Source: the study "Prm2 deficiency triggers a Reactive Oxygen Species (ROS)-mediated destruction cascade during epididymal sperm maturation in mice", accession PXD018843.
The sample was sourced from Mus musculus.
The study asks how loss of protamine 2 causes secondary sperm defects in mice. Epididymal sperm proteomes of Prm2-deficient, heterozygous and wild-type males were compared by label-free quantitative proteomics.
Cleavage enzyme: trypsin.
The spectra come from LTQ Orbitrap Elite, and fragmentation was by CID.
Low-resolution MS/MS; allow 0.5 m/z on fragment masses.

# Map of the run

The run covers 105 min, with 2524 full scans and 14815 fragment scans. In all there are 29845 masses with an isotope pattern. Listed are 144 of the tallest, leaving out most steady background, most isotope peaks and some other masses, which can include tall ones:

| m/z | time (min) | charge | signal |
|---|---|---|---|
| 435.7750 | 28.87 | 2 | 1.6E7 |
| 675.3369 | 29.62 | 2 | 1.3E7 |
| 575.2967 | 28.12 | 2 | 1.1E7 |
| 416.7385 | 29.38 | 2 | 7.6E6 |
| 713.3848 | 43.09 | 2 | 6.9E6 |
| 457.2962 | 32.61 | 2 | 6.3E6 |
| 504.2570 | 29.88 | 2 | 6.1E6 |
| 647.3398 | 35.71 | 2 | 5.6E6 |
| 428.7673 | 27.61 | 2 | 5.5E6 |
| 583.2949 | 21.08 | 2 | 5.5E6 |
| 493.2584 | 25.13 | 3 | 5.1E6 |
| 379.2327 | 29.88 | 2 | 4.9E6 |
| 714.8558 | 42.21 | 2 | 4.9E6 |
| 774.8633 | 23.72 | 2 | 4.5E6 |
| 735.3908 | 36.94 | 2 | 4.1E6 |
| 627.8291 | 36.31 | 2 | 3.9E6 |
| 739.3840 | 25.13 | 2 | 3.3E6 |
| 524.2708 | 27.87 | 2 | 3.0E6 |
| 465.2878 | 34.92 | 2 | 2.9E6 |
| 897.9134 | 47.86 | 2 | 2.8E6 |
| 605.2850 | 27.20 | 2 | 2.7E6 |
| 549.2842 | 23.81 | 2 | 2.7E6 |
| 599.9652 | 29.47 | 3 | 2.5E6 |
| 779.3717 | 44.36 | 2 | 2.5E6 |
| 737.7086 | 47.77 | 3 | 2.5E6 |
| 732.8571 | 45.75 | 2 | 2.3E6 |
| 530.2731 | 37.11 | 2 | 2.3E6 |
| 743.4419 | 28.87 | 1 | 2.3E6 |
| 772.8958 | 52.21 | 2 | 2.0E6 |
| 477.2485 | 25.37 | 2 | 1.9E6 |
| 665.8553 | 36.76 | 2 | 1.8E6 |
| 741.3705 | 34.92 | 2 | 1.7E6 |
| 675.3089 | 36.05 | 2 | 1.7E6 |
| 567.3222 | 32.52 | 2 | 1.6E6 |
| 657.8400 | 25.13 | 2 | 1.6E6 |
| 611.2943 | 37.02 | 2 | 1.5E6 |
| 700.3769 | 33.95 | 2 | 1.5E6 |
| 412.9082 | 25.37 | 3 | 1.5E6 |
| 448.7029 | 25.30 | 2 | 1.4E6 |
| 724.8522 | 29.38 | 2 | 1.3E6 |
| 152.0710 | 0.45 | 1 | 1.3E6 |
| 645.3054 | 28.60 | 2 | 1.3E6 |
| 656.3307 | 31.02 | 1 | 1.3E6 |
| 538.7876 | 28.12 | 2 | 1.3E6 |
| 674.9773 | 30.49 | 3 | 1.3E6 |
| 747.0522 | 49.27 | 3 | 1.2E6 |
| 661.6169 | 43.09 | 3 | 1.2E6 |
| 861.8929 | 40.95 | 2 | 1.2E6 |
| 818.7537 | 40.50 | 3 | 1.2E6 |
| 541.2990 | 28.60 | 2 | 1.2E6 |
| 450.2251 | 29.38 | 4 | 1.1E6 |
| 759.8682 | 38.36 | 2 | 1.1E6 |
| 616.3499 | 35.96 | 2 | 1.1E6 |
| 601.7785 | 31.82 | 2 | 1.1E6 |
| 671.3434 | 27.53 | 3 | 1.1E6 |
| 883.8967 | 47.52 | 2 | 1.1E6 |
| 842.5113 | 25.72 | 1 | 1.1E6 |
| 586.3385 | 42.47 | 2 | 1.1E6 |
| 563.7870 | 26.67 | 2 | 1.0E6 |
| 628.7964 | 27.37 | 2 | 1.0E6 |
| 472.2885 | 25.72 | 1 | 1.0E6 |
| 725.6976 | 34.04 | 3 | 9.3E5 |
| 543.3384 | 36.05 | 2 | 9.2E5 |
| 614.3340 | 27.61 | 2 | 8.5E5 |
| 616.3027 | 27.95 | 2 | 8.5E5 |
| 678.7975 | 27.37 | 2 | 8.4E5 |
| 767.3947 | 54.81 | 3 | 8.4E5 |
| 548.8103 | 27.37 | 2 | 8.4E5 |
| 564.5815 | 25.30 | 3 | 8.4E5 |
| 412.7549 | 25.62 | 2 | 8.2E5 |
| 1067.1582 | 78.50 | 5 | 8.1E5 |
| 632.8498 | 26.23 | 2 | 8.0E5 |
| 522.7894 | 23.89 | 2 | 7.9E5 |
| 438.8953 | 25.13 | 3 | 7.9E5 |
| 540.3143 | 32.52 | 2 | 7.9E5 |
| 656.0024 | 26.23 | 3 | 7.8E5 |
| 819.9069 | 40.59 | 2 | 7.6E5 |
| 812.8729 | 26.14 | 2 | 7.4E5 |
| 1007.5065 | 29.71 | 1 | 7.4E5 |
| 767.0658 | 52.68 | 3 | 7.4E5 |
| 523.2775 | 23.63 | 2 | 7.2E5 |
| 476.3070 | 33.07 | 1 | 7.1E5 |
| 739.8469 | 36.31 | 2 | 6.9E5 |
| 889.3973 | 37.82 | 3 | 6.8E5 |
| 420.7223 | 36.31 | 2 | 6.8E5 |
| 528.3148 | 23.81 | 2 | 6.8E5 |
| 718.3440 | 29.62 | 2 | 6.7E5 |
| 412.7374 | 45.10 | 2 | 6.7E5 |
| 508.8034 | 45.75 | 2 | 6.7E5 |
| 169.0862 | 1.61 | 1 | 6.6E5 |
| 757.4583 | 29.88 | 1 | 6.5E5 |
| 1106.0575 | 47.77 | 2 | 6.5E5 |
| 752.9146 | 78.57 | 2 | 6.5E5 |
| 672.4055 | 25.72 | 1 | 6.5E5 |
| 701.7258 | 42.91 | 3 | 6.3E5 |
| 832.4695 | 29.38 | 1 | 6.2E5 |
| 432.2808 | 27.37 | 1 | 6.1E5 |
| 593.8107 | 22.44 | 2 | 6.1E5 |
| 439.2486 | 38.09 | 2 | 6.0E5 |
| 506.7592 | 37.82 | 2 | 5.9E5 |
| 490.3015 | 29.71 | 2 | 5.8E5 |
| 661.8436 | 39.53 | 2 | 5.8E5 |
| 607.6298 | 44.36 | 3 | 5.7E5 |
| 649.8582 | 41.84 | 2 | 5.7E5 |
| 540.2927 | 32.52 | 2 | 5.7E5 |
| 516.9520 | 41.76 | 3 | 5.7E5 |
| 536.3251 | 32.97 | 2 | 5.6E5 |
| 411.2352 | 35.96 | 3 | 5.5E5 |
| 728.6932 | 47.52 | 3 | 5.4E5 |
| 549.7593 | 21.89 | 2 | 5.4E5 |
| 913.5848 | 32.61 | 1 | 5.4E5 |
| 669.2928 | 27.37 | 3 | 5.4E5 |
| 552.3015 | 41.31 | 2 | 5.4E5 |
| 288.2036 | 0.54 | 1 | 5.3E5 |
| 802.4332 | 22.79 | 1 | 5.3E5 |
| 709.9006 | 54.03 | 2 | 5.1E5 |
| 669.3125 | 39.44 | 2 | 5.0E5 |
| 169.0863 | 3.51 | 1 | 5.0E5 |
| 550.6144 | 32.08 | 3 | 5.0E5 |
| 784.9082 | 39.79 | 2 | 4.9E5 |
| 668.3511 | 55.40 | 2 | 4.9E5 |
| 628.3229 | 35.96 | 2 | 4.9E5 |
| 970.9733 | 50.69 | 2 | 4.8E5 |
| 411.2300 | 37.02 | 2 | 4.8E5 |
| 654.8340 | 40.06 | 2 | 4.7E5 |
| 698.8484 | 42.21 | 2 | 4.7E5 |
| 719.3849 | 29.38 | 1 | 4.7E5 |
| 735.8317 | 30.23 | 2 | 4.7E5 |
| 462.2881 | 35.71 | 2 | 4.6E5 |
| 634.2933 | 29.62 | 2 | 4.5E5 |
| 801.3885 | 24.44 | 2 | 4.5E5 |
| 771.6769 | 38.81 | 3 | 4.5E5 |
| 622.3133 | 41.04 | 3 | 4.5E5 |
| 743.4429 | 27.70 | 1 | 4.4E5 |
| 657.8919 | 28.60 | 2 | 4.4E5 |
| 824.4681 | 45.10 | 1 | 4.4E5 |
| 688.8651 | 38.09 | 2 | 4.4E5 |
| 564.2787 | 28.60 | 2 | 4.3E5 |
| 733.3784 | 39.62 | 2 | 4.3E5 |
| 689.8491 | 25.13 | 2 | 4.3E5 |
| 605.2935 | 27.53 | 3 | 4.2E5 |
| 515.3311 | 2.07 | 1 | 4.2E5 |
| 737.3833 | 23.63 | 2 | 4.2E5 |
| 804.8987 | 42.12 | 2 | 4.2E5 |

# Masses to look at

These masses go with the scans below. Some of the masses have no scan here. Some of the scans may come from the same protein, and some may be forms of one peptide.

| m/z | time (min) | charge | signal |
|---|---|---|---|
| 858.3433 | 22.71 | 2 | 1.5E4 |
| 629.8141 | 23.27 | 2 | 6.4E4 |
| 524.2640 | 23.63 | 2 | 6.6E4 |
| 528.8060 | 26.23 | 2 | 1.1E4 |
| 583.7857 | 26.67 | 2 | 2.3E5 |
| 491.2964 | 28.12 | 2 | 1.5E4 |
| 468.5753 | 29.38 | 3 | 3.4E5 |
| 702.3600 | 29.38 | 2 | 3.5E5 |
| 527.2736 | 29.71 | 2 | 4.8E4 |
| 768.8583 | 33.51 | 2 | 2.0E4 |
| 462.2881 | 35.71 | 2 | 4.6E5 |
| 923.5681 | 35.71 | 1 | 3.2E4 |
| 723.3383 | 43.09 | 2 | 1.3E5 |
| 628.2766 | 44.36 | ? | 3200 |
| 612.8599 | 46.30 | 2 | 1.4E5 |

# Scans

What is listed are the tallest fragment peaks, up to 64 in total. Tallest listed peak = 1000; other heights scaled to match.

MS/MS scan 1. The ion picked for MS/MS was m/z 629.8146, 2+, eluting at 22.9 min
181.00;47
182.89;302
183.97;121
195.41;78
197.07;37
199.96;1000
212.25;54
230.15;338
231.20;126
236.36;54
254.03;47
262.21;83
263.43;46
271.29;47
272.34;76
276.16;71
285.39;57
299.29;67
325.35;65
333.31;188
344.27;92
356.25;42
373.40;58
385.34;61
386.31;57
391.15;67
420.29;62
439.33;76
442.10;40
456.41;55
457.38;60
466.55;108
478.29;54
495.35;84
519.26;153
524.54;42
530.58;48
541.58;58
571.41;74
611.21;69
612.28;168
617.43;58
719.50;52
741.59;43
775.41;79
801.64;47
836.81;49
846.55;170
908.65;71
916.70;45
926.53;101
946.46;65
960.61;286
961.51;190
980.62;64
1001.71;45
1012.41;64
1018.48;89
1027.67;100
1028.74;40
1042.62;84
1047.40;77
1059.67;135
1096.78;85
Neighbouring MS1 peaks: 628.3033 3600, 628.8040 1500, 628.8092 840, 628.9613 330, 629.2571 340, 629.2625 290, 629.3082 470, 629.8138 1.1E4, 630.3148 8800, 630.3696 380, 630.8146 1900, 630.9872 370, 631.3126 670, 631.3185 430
Suggested sequence: AQVNAQQWADK, very strong, 99%
From: Cysteine-rich secretory protein 1 (Crisp1, Q03401)
Peaks accounted for: 262.21 (y2), 333.31 (y3), 519.26 (y4), 775.41 (y6), 846.55 (y7), 960.61 (y8), 1059.67 (y9), 199.96 (b2), 299.29 (b3), 612.28 (b6), 926.53 (b8), 1042.62 (y9-NH3), 908.65 (b8-H2O), 980.62 (b9-NH3), 271.29 (a3), 385.34 (a4), 961.51 (y8 isotope)

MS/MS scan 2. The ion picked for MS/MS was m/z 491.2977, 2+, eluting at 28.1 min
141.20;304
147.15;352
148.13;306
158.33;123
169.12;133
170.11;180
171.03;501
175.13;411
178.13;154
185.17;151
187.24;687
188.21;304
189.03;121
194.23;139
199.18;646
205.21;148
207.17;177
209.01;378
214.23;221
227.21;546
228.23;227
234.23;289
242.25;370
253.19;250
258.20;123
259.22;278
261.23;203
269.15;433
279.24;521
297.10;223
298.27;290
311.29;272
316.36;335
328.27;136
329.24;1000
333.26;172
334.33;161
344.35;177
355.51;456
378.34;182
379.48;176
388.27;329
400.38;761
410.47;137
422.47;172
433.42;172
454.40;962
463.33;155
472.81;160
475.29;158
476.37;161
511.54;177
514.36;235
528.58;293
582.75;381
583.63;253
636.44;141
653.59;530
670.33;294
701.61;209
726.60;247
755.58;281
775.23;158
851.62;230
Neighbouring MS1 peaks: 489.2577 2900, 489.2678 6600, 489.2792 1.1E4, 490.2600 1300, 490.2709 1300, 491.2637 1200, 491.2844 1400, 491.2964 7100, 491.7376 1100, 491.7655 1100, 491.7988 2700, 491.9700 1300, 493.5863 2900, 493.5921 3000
Suggested sequence: LLQVQAPGR, very strong, 98%
From: Dynein regulatory complex protein 10 (Iqcd, Q9D3V1)
Peaks accounted for: 175.13 (y1), 329.24 (y3), 400.38 (y4), 528.58 (y5), 755.58 (y7), 378.34 (y7++), 227.21 (b2), 355.51 (b3), 454.40 (b4), 653.59 (b6), 158.33 (y1-NH3), 214.23 (y2-H2O), 311.29 (y3-H2O), 851.62 (y8-NH3), 636.44 (b6-NH3), 199.18 (a2)

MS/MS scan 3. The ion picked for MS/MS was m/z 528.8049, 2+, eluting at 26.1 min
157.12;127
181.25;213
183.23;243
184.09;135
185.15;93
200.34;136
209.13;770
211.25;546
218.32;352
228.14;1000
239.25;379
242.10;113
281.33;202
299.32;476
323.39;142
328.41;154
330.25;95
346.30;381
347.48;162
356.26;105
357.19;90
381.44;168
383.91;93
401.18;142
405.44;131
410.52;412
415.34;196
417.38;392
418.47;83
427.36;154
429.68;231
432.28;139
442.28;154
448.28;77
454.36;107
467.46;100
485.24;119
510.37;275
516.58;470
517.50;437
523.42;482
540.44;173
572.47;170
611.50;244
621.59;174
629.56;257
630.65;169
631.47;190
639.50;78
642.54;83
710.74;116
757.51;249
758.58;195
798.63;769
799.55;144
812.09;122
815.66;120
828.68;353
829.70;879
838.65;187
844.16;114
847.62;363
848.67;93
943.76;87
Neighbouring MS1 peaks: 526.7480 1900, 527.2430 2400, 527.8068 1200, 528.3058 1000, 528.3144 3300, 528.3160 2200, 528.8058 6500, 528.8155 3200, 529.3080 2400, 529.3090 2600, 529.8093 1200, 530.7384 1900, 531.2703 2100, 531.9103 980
Suggested sequence: INAQIVAQ(+0.98)AK, moderate, 65%; else INAQIVAQAK picked at isotope +1, very weak, 15%
Deamidation and a 13C precursor both add about 1 Da.
From: Phosphoglycerate kinase 2 (Pgk2, P09041)
Fragments explained for the first candidate: 218.32 (y2), 829.70 (y8), 415.34 (y8++), 943.76 (y9), 228.14 (b2), 299.32 (b3), 427.36 (b4), 540.44 (b5), 639.50 (b6), 710.74 (b7), 330.25 (y3-NH3), 211.25 (b2-NH3), 281.33 (b3-H2O), 621.59 (b6-H2O), 200.34 (a2 or y2-H2O)

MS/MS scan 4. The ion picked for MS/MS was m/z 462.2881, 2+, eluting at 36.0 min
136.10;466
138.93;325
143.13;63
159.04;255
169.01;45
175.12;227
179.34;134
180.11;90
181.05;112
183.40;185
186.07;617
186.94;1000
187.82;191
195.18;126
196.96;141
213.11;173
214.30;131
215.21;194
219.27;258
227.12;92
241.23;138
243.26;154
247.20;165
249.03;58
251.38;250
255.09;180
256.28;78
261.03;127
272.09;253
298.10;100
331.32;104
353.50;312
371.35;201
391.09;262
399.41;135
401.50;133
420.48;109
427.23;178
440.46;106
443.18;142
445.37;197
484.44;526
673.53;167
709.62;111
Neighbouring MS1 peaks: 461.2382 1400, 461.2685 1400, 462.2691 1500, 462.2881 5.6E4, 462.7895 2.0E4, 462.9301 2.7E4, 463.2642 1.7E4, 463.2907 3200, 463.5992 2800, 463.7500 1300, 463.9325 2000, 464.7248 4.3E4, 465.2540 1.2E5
Suggested sequence: TLPQIVPR, strong, 95%
From: Sperm microtubule inner protein 6 (SPMIP6, Q2MH31)
Peaks accounted for: 175.12 (y1), 272.09 (y2), 371.35 (y3), 484.44 (y4), 709.62 (y6), 215.21 (b2), 440.46 (b4), 186.94 (a2)

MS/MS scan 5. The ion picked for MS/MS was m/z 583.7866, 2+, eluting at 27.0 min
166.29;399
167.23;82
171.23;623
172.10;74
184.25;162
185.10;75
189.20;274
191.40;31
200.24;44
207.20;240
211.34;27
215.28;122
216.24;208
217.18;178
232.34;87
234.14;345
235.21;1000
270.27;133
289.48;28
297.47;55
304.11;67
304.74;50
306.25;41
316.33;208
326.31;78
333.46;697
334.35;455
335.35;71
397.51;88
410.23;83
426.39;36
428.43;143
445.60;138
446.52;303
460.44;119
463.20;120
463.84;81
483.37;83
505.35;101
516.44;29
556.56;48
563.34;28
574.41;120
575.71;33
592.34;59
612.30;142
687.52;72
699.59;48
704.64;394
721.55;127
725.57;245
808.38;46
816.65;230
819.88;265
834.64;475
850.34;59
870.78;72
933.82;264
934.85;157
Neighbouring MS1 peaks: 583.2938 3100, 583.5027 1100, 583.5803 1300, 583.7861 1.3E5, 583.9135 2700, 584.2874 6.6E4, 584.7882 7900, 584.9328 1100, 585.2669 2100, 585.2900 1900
Suggested sequence: M(+15.99)SVQ(+0.98)EEIVSK, very strong, 99%
From: Cysteine-rich secretory protein 1 (Crisp1, Q03401)
Peaks accounted for: 234.14 (y2), 333.46 (y3), 446.52 (y4), 704.64 (y6), 235.21 (b2), 463.20 (b4), 592.34 (b5), 721.55 (b6), 834.64 (b7), 933.82 (b8), 428.43 (y4-H2O), 687.52 (y6-NH3), 445.60 (b4-H2O), 574.41 (b5-H2O), 207.20 (a2), 306.25 (a3), 316.33 (b3-H2O or y3-NH3), 816.65 (b7-H2O or y7-NH3), 934.85 (b8 isotope)

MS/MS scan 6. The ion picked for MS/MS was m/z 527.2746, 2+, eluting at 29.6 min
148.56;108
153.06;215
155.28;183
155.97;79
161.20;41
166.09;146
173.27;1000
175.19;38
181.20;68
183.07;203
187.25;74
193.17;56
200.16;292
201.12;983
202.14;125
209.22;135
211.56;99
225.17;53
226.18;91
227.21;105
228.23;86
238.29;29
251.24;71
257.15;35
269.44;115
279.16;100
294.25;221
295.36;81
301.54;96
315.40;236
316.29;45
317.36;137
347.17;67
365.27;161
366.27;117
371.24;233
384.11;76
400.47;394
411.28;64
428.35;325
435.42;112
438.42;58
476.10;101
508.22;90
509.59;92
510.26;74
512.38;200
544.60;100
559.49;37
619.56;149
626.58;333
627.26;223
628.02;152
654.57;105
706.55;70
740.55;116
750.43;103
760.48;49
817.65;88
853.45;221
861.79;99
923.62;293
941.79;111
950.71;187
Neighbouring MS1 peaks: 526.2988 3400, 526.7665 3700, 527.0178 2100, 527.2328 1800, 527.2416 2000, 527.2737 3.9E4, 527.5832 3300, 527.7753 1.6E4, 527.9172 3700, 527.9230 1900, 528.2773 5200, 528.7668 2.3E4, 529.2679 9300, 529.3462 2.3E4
Suggested sequence: LSNLNFAM(+15.99)K, very strong, 98%
From: A-kinase anchor protein 3 (Akap3, O88987)
Peaks accounted for: 294.25 (y2), 365.27 (y3), 512.38 (y4), 626.58 (y5), 853.45 (y7), 201.12 (b2), 315.40 (b3), 428.35 (b4), 760.48 (b7), 347.17 (y3-H2O), 183.07 (b2-H2O), 411.28 (b4-NH3), 173.27 (a2)

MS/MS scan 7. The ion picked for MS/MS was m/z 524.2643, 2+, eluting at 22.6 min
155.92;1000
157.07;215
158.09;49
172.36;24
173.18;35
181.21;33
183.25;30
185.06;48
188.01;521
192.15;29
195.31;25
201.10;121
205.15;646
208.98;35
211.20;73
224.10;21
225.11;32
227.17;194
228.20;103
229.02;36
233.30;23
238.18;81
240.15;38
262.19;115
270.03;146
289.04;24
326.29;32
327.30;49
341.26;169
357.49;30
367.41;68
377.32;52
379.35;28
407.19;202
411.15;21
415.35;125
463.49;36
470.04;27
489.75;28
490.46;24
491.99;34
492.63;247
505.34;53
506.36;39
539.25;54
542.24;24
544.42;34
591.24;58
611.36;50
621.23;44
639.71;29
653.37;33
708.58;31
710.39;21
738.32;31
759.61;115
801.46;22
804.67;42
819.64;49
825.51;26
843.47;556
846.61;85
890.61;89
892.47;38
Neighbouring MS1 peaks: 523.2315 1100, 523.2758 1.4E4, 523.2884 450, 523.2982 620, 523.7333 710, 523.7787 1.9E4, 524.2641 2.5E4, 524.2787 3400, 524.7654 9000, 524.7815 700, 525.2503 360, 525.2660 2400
Suggested sequence: GM(+15.99)PLEYPPK, strong, 90%
From: Sperm microtubule inner protein 6 (SPMIP6, Q2MH31)
Peaks accounted for: 341.26 (y3), 843.47 (y7), 205.15 (b2), 415.35 (b4), 544.42 (b5), 227.17 (y2-NH3), 825.51 (y7-H2O)

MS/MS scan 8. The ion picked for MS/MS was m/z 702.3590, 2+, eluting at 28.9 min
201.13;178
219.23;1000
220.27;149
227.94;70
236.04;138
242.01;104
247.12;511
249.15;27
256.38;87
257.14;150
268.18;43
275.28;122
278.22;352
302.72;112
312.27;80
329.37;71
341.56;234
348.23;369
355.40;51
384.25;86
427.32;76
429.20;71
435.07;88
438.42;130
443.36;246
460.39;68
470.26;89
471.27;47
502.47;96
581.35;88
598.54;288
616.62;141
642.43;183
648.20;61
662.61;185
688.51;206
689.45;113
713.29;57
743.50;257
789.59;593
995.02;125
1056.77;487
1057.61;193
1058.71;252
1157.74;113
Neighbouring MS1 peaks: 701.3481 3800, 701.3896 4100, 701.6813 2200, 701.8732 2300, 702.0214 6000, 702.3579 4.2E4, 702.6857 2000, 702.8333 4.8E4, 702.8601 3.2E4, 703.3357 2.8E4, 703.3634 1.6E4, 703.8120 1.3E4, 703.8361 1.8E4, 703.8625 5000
Suggested sequence: FVTPGLTQTM(+15.99)HR, strong, 95%
From: Sperm microtubule inner protein 6 (SPMIP6, Q2MH31)
Peaks accounted for: 312.27 (y2), 688.51 (y5), 789.59 (y6), 1056.77 (y9), 1157.74 (y10), 247.12 (b2), 348.23 (b3), 502.47 (b5), 427.32 (b4-H2O), 219.23 (a2), 689.45 (y5 isotope), 1057.61 (y9 isotope)

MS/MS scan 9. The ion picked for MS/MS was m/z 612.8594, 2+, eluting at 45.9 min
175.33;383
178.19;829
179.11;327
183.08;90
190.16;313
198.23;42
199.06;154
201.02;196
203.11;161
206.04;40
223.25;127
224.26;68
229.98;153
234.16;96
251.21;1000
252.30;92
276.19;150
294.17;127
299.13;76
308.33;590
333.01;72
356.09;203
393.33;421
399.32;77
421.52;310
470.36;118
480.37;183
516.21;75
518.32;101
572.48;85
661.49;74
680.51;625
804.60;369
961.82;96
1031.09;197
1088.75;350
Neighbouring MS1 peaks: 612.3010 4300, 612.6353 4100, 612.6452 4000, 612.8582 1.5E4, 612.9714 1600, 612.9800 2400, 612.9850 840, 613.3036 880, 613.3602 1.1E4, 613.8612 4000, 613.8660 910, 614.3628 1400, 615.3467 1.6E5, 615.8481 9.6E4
Suggested sequence: unknown

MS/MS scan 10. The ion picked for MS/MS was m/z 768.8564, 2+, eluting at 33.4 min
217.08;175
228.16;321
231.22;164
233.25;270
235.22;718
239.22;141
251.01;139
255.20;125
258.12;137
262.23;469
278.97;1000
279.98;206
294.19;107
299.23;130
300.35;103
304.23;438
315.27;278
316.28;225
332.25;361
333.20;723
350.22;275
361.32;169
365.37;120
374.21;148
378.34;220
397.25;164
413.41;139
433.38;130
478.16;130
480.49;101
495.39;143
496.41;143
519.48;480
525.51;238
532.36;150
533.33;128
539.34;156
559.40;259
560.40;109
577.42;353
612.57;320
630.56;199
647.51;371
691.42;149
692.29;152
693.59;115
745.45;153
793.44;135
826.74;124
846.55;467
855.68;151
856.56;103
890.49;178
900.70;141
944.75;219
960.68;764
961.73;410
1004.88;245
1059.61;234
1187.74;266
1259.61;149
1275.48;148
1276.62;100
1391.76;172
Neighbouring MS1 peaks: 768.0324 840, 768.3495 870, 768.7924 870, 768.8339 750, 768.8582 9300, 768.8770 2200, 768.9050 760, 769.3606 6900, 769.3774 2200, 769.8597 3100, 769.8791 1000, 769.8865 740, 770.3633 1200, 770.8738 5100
Relative to scan 1, the neutral mass is about 278.08 Da heavier. The peaks in common include scan 1's y2, y3, y4, y7, y8 and y9. Shifted by that mass: that scan's b3 to 577.42 (b5 here), b6 to 890.49 (b8 here).
Suggested sequence: YDAQVNAQQWADK, very strong, 99%
From: Cysteine-rich secretory protein 1 (Crisp1, Q03401)
Peaks accounted for: 262.23 (y2), 333.20 (y3), 519.48 (y4), 647.51 (y5), 846.55 (y7), 960.68 (y8), 1059.61 (y9), 1187.74 (y10), 350.22 (b3), 577.42 (b5), 691.42 (b6), 890.49 (b8), 315.27 (y3-H2O), 332.25 (b3-H2O), 559.40 (b5-H2O), 745.45 (b7-NH3), 961.73 (y8 isotope)

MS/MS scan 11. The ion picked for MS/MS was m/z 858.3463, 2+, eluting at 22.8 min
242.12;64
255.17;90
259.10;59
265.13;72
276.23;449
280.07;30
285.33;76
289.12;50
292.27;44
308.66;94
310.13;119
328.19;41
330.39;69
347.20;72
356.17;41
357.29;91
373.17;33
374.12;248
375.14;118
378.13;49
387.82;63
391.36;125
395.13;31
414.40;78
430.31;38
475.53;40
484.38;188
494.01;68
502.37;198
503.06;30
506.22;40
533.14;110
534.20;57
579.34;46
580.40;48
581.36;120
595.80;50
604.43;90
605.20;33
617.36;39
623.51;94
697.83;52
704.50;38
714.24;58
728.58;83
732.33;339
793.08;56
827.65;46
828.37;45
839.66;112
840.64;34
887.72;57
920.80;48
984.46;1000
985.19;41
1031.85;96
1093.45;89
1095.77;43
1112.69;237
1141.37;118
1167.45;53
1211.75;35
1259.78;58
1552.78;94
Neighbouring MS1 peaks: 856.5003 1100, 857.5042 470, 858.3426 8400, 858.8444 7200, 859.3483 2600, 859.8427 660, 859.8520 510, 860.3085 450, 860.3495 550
Suggested sequence: DDPEM(+15.99)QPTYEM(+15.99)AEK, very strong, 99%
From: Radial spoke head protein 6 homolog A (Rsph6a, Q8CDR2)
Peaks accounted for: 276.23 (y2), 347.20 (y3), 623.51 (y5), 984.46 (y8), 1112.69 (y9), 328.19 (b3), 604.43 (b5), 732.33 (b6), 1093.45 (b9), 259.10 (y2-NH3), 310.13 (b3-H2O), 714.24 (b6-H2O)

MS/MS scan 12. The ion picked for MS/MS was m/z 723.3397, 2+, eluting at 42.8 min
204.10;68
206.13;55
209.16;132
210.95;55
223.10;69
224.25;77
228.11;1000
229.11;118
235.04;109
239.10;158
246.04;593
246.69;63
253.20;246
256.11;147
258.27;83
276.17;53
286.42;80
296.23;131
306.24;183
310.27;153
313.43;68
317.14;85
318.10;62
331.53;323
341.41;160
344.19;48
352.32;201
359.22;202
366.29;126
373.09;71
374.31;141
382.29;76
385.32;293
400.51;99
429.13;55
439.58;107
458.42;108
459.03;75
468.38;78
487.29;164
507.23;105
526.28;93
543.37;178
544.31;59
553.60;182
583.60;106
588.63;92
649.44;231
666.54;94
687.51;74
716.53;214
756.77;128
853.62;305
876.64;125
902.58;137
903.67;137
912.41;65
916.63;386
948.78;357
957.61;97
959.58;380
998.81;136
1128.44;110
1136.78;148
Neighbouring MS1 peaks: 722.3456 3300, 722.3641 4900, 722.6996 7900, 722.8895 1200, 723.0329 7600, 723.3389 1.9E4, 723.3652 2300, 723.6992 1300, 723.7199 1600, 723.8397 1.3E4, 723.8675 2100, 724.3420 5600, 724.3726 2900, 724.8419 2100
Suggested sequence: SSAIQGWYNEYK, very strong, 99%
From: Cysteine-rich secretory protein 1 (Crisp1, Q03401)
Peaks accounted for: 310.27 (y2), 439.58 (y3), 553.60 (y4), 716.53 (y5), 902.58 (y6), 959.58 (y7), 246.04 (b3), 359.22 (b4), 487.29 (b5), 1136.78 (b10), 228.11 (b3-H2O), 341.41 (b4-H2O), 526.28 (b6-H2O), 876.64 (b8-NH3)

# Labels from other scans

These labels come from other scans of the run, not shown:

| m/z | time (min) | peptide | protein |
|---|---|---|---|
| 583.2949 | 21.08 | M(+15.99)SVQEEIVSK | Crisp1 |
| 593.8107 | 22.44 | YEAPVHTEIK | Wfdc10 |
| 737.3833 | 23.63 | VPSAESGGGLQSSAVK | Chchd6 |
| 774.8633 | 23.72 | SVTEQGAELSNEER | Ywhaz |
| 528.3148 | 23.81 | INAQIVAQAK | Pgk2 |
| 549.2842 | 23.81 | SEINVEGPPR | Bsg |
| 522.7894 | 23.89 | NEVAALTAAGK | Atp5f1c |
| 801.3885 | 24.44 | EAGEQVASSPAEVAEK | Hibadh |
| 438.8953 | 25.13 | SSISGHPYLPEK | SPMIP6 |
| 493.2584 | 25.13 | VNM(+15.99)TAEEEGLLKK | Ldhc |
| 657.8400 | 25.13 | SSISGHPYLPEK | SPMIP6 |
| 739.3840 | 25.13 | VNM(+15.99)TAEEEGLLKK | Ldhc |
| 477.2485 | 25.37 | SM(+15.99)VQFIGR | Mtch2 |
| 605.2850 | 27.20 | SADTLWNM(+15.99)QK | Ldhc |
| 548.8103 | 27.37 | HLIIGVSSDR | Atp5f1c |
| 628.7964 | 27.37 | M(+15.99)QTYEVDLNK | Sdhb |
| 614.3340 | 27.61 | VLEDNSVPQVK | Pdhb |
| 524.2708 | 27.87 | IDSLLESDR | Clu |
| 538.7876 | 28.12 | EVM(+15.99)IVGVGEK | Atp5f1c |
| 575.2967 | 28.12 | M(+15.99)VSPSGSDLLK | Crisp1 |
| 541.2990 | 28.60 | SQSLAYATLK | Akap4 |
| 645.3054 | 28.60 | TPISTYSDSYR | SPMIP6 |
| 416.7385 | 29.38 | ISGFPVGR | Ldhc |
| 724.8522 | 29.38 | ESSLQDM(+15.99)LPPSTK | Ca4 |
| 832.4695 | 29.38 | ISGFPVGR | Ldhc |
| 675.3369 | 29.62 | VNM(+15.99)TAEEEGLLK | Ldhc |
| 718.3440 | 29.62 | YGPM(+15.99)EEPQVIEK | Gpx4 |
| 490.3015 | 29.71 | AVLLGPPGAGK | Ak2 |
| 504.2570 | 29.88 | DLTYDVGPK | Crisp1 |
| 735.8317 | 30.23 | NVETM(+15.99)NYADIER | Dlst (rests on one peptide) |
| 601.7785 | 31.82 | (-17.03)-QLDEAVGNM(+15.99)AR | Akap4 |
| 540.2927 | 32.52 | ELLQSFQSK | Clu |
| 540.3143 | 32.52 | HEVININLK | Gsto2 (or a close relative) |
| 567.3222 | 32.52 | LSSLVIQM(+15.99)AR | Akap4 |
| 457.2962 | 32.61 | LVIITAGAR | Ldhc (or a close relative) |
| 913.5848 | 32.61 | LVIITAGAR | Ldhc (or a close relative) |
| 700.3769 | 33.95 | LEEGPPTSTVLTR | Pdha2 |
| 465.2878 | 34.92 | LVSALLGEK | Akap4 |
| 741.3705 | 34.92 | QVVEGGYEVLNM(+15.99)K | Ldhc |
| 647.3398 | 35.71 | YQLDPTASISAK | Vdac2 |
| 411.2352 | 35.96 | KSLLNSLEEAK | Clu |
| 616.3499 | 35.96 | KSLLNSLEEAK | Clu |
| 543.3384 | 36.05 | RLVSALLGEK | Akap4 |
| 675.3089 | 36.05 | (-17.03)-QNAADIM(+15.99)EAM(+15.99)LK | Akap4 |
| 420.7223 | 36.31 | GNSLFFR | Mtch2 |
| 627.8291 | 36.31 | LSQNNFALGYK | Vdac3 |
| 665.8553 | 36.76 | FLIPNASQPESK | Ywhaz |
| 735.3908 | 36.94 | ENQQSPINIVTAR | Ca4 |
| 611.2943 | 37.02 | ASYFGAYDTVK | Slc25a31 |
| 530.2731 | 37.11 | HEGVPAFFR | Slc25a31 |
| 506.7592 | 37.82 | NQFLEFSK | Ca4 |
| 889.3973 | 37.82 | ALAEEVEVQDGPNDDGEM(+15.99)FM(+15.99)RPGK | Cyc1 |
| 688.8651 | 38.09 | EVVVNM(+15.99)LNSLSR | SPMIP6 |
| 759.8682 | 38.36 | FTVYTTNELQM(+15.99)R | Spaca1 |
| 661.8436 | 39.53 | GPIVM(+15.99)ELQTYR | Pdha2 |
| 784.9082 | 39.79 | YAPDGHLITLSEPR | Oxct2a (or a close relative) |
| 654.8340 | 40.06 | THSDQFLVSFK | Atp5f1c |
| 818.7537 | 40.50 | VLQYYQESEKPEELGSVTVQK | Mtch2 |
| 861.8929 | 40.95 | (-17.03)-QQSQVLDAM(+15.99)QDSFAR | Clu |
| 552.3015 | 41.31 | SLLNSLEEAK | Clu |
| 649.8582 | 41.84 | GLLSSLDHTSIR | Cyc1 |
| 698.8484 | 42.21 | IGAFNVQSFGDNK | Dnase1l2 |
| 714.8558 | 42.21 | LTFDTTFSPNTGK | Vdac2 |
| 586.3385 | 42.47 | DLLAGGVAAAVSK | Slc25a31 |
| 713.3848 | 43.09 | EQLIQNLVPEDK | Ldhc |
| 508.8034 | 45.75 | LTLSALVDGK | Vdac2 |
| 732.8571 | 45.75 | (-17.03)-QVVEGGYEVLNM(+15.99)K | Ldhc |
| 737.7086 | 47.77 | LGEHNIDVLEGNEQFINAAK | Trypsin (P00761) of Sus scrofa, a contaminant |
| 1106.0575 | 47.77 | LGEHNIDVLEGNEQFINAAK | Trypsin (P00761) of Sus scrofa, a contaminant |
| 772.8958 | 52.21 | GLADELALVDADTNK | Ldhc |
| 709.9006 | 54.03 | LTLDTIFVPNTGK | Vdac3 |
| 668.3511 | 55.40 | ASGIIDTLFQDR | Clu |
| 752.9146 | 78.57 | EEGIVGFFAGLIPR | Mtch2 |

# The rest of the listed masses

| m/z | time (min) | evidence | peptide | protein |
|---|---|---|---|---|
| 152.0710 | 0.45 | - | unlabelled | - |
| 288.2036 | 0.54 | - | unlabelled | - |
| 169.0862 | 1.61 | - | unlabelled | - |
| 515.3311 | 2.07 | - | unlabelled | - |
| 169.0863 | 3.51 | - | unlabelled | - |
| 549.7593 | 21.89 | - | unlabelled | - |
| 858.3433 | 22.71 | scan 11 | DDPEM(+15.99)QPTYEM(+15.99)AEK | Rsph6a |
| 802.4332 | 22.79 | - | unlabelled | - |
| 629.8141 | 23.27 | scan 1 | AQVNAQQWADK | Crisp1 |
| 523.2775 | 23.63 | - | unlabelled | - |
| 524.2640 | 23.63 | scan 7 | GM(+15.99)PLEYPPK | SPMIP6 |
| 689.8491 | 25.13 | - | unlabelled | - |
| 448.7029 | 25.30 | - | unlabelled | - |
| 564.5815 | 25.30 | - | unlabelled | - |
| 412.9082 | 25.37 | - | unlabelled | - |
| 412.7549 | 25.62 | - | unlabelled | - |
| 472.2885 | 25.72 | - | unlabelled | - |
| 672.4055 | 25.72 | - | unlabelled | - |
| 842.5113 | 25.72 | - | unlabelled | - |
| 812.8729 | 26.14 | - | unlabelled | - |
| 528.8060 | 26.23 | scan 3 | INAQIVAQ(+0.98)AK (uncertain) | Pgk2 |
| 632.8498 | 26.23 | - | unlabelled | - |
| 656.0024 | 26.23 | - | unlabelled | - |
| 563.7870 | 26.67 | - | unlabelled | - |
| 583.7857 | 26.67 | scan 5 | M(+15.99)SVQ(+0.98)EEIVSK | Crisp1 |
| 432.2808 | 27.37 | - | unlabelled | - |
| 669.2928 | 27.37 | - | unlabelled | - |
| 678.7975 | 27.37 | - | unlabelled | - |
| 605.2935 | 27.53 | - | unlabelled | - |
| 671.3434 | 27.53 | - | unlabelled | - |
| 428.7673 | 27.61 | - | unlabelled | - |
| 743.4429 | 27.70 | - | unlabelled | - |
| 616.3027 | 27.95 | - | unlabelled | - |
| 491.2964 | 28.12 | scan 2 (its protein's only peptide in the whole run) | LLQVQAPGR | Iqcd (rests on one peptide) |
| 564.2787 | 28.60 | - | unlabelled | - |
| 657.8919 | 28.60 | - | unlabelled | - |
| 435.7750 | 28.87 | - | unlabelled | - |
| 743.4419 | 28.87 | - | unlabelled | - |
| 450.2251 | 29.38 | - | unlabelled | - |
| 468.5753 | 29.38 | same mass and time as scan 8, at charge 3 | FVTPGLTQTM(+15.99)HR | SPMIP6 |
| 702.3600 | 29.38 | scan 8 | FVTPGLTQTM(+15.99)HR | SPMIP6 |
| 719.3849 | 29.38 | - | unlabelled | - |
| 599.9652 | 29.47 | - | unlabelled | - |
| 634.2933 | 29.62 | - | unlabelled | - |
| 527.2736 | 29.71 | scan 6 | LSNLNFAM(+15.99)K | Akap3 |
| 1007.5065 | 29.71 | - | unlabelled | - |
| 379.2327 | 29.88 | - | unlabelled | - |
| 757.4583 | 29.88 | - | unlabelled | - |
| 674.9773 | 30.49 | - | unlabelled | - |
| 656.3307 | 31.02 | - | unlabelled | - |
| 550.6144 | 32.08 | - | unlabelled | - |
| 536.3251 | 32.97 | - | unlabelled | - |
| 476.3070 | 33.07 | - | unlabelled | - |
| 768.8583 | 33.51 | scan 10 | YDAQVNAQQWADK | Crisp1 |
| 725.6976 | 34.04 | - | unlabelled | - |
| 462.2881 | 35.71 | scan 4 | TLPQIVPR | SPMIP6 |
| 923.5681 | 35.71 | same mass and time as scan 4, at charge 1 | TLPQIVPR | SPMIP6 |
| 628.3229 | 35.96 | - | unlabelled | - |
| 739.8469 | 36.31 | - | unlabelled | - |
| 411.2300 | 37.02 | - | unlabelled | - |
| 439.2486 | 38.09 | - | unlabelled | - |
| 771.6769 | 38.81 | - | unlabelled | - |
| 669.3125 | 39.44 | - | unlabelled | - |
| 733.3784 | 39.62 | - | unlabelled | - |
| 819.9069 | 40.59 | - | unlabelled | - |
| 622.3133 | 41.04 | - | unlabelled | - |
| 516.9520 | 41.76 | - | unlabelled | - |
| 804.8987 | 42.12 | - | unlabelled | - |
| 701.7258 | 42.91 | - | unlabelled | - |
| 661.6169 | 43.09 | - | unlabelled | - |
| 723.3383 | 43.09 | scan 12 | SSAIQGWYNEYK | Crisp1 |
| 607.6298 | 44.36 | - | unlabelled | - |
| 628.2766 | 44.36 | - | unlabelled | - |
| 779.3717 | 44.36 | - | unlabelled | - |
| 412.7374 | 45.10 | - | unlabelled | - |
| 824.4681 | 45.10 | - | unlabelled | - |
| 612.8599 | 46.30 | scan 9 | unlabelled | - |
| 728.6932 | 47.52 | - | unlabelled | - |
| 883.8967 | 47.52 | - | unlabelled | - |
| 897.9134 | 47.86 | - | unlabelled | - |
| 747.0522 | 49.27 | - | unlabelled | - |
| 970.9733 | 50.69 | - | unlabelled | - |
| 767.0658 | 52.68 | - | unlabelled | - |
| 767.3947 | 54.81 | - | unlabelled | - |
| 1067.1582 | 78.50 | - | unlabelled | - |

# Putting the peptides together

- Scans 1, 5, 10 and 12: 4 peptides of Cysteine-rich secretory protein 1 (Crisp1, Q03401). These scans cover residues 36-45, 67-79 and 110-121 of its 244 residues.
- Scans 4, 7 and 8: 3 peptides of Sperm microtubule inner protein 6 (SPMIP6, Q2MH31). These scans cover residues 42-53, 140-148 and 172-179 of its 260 residues.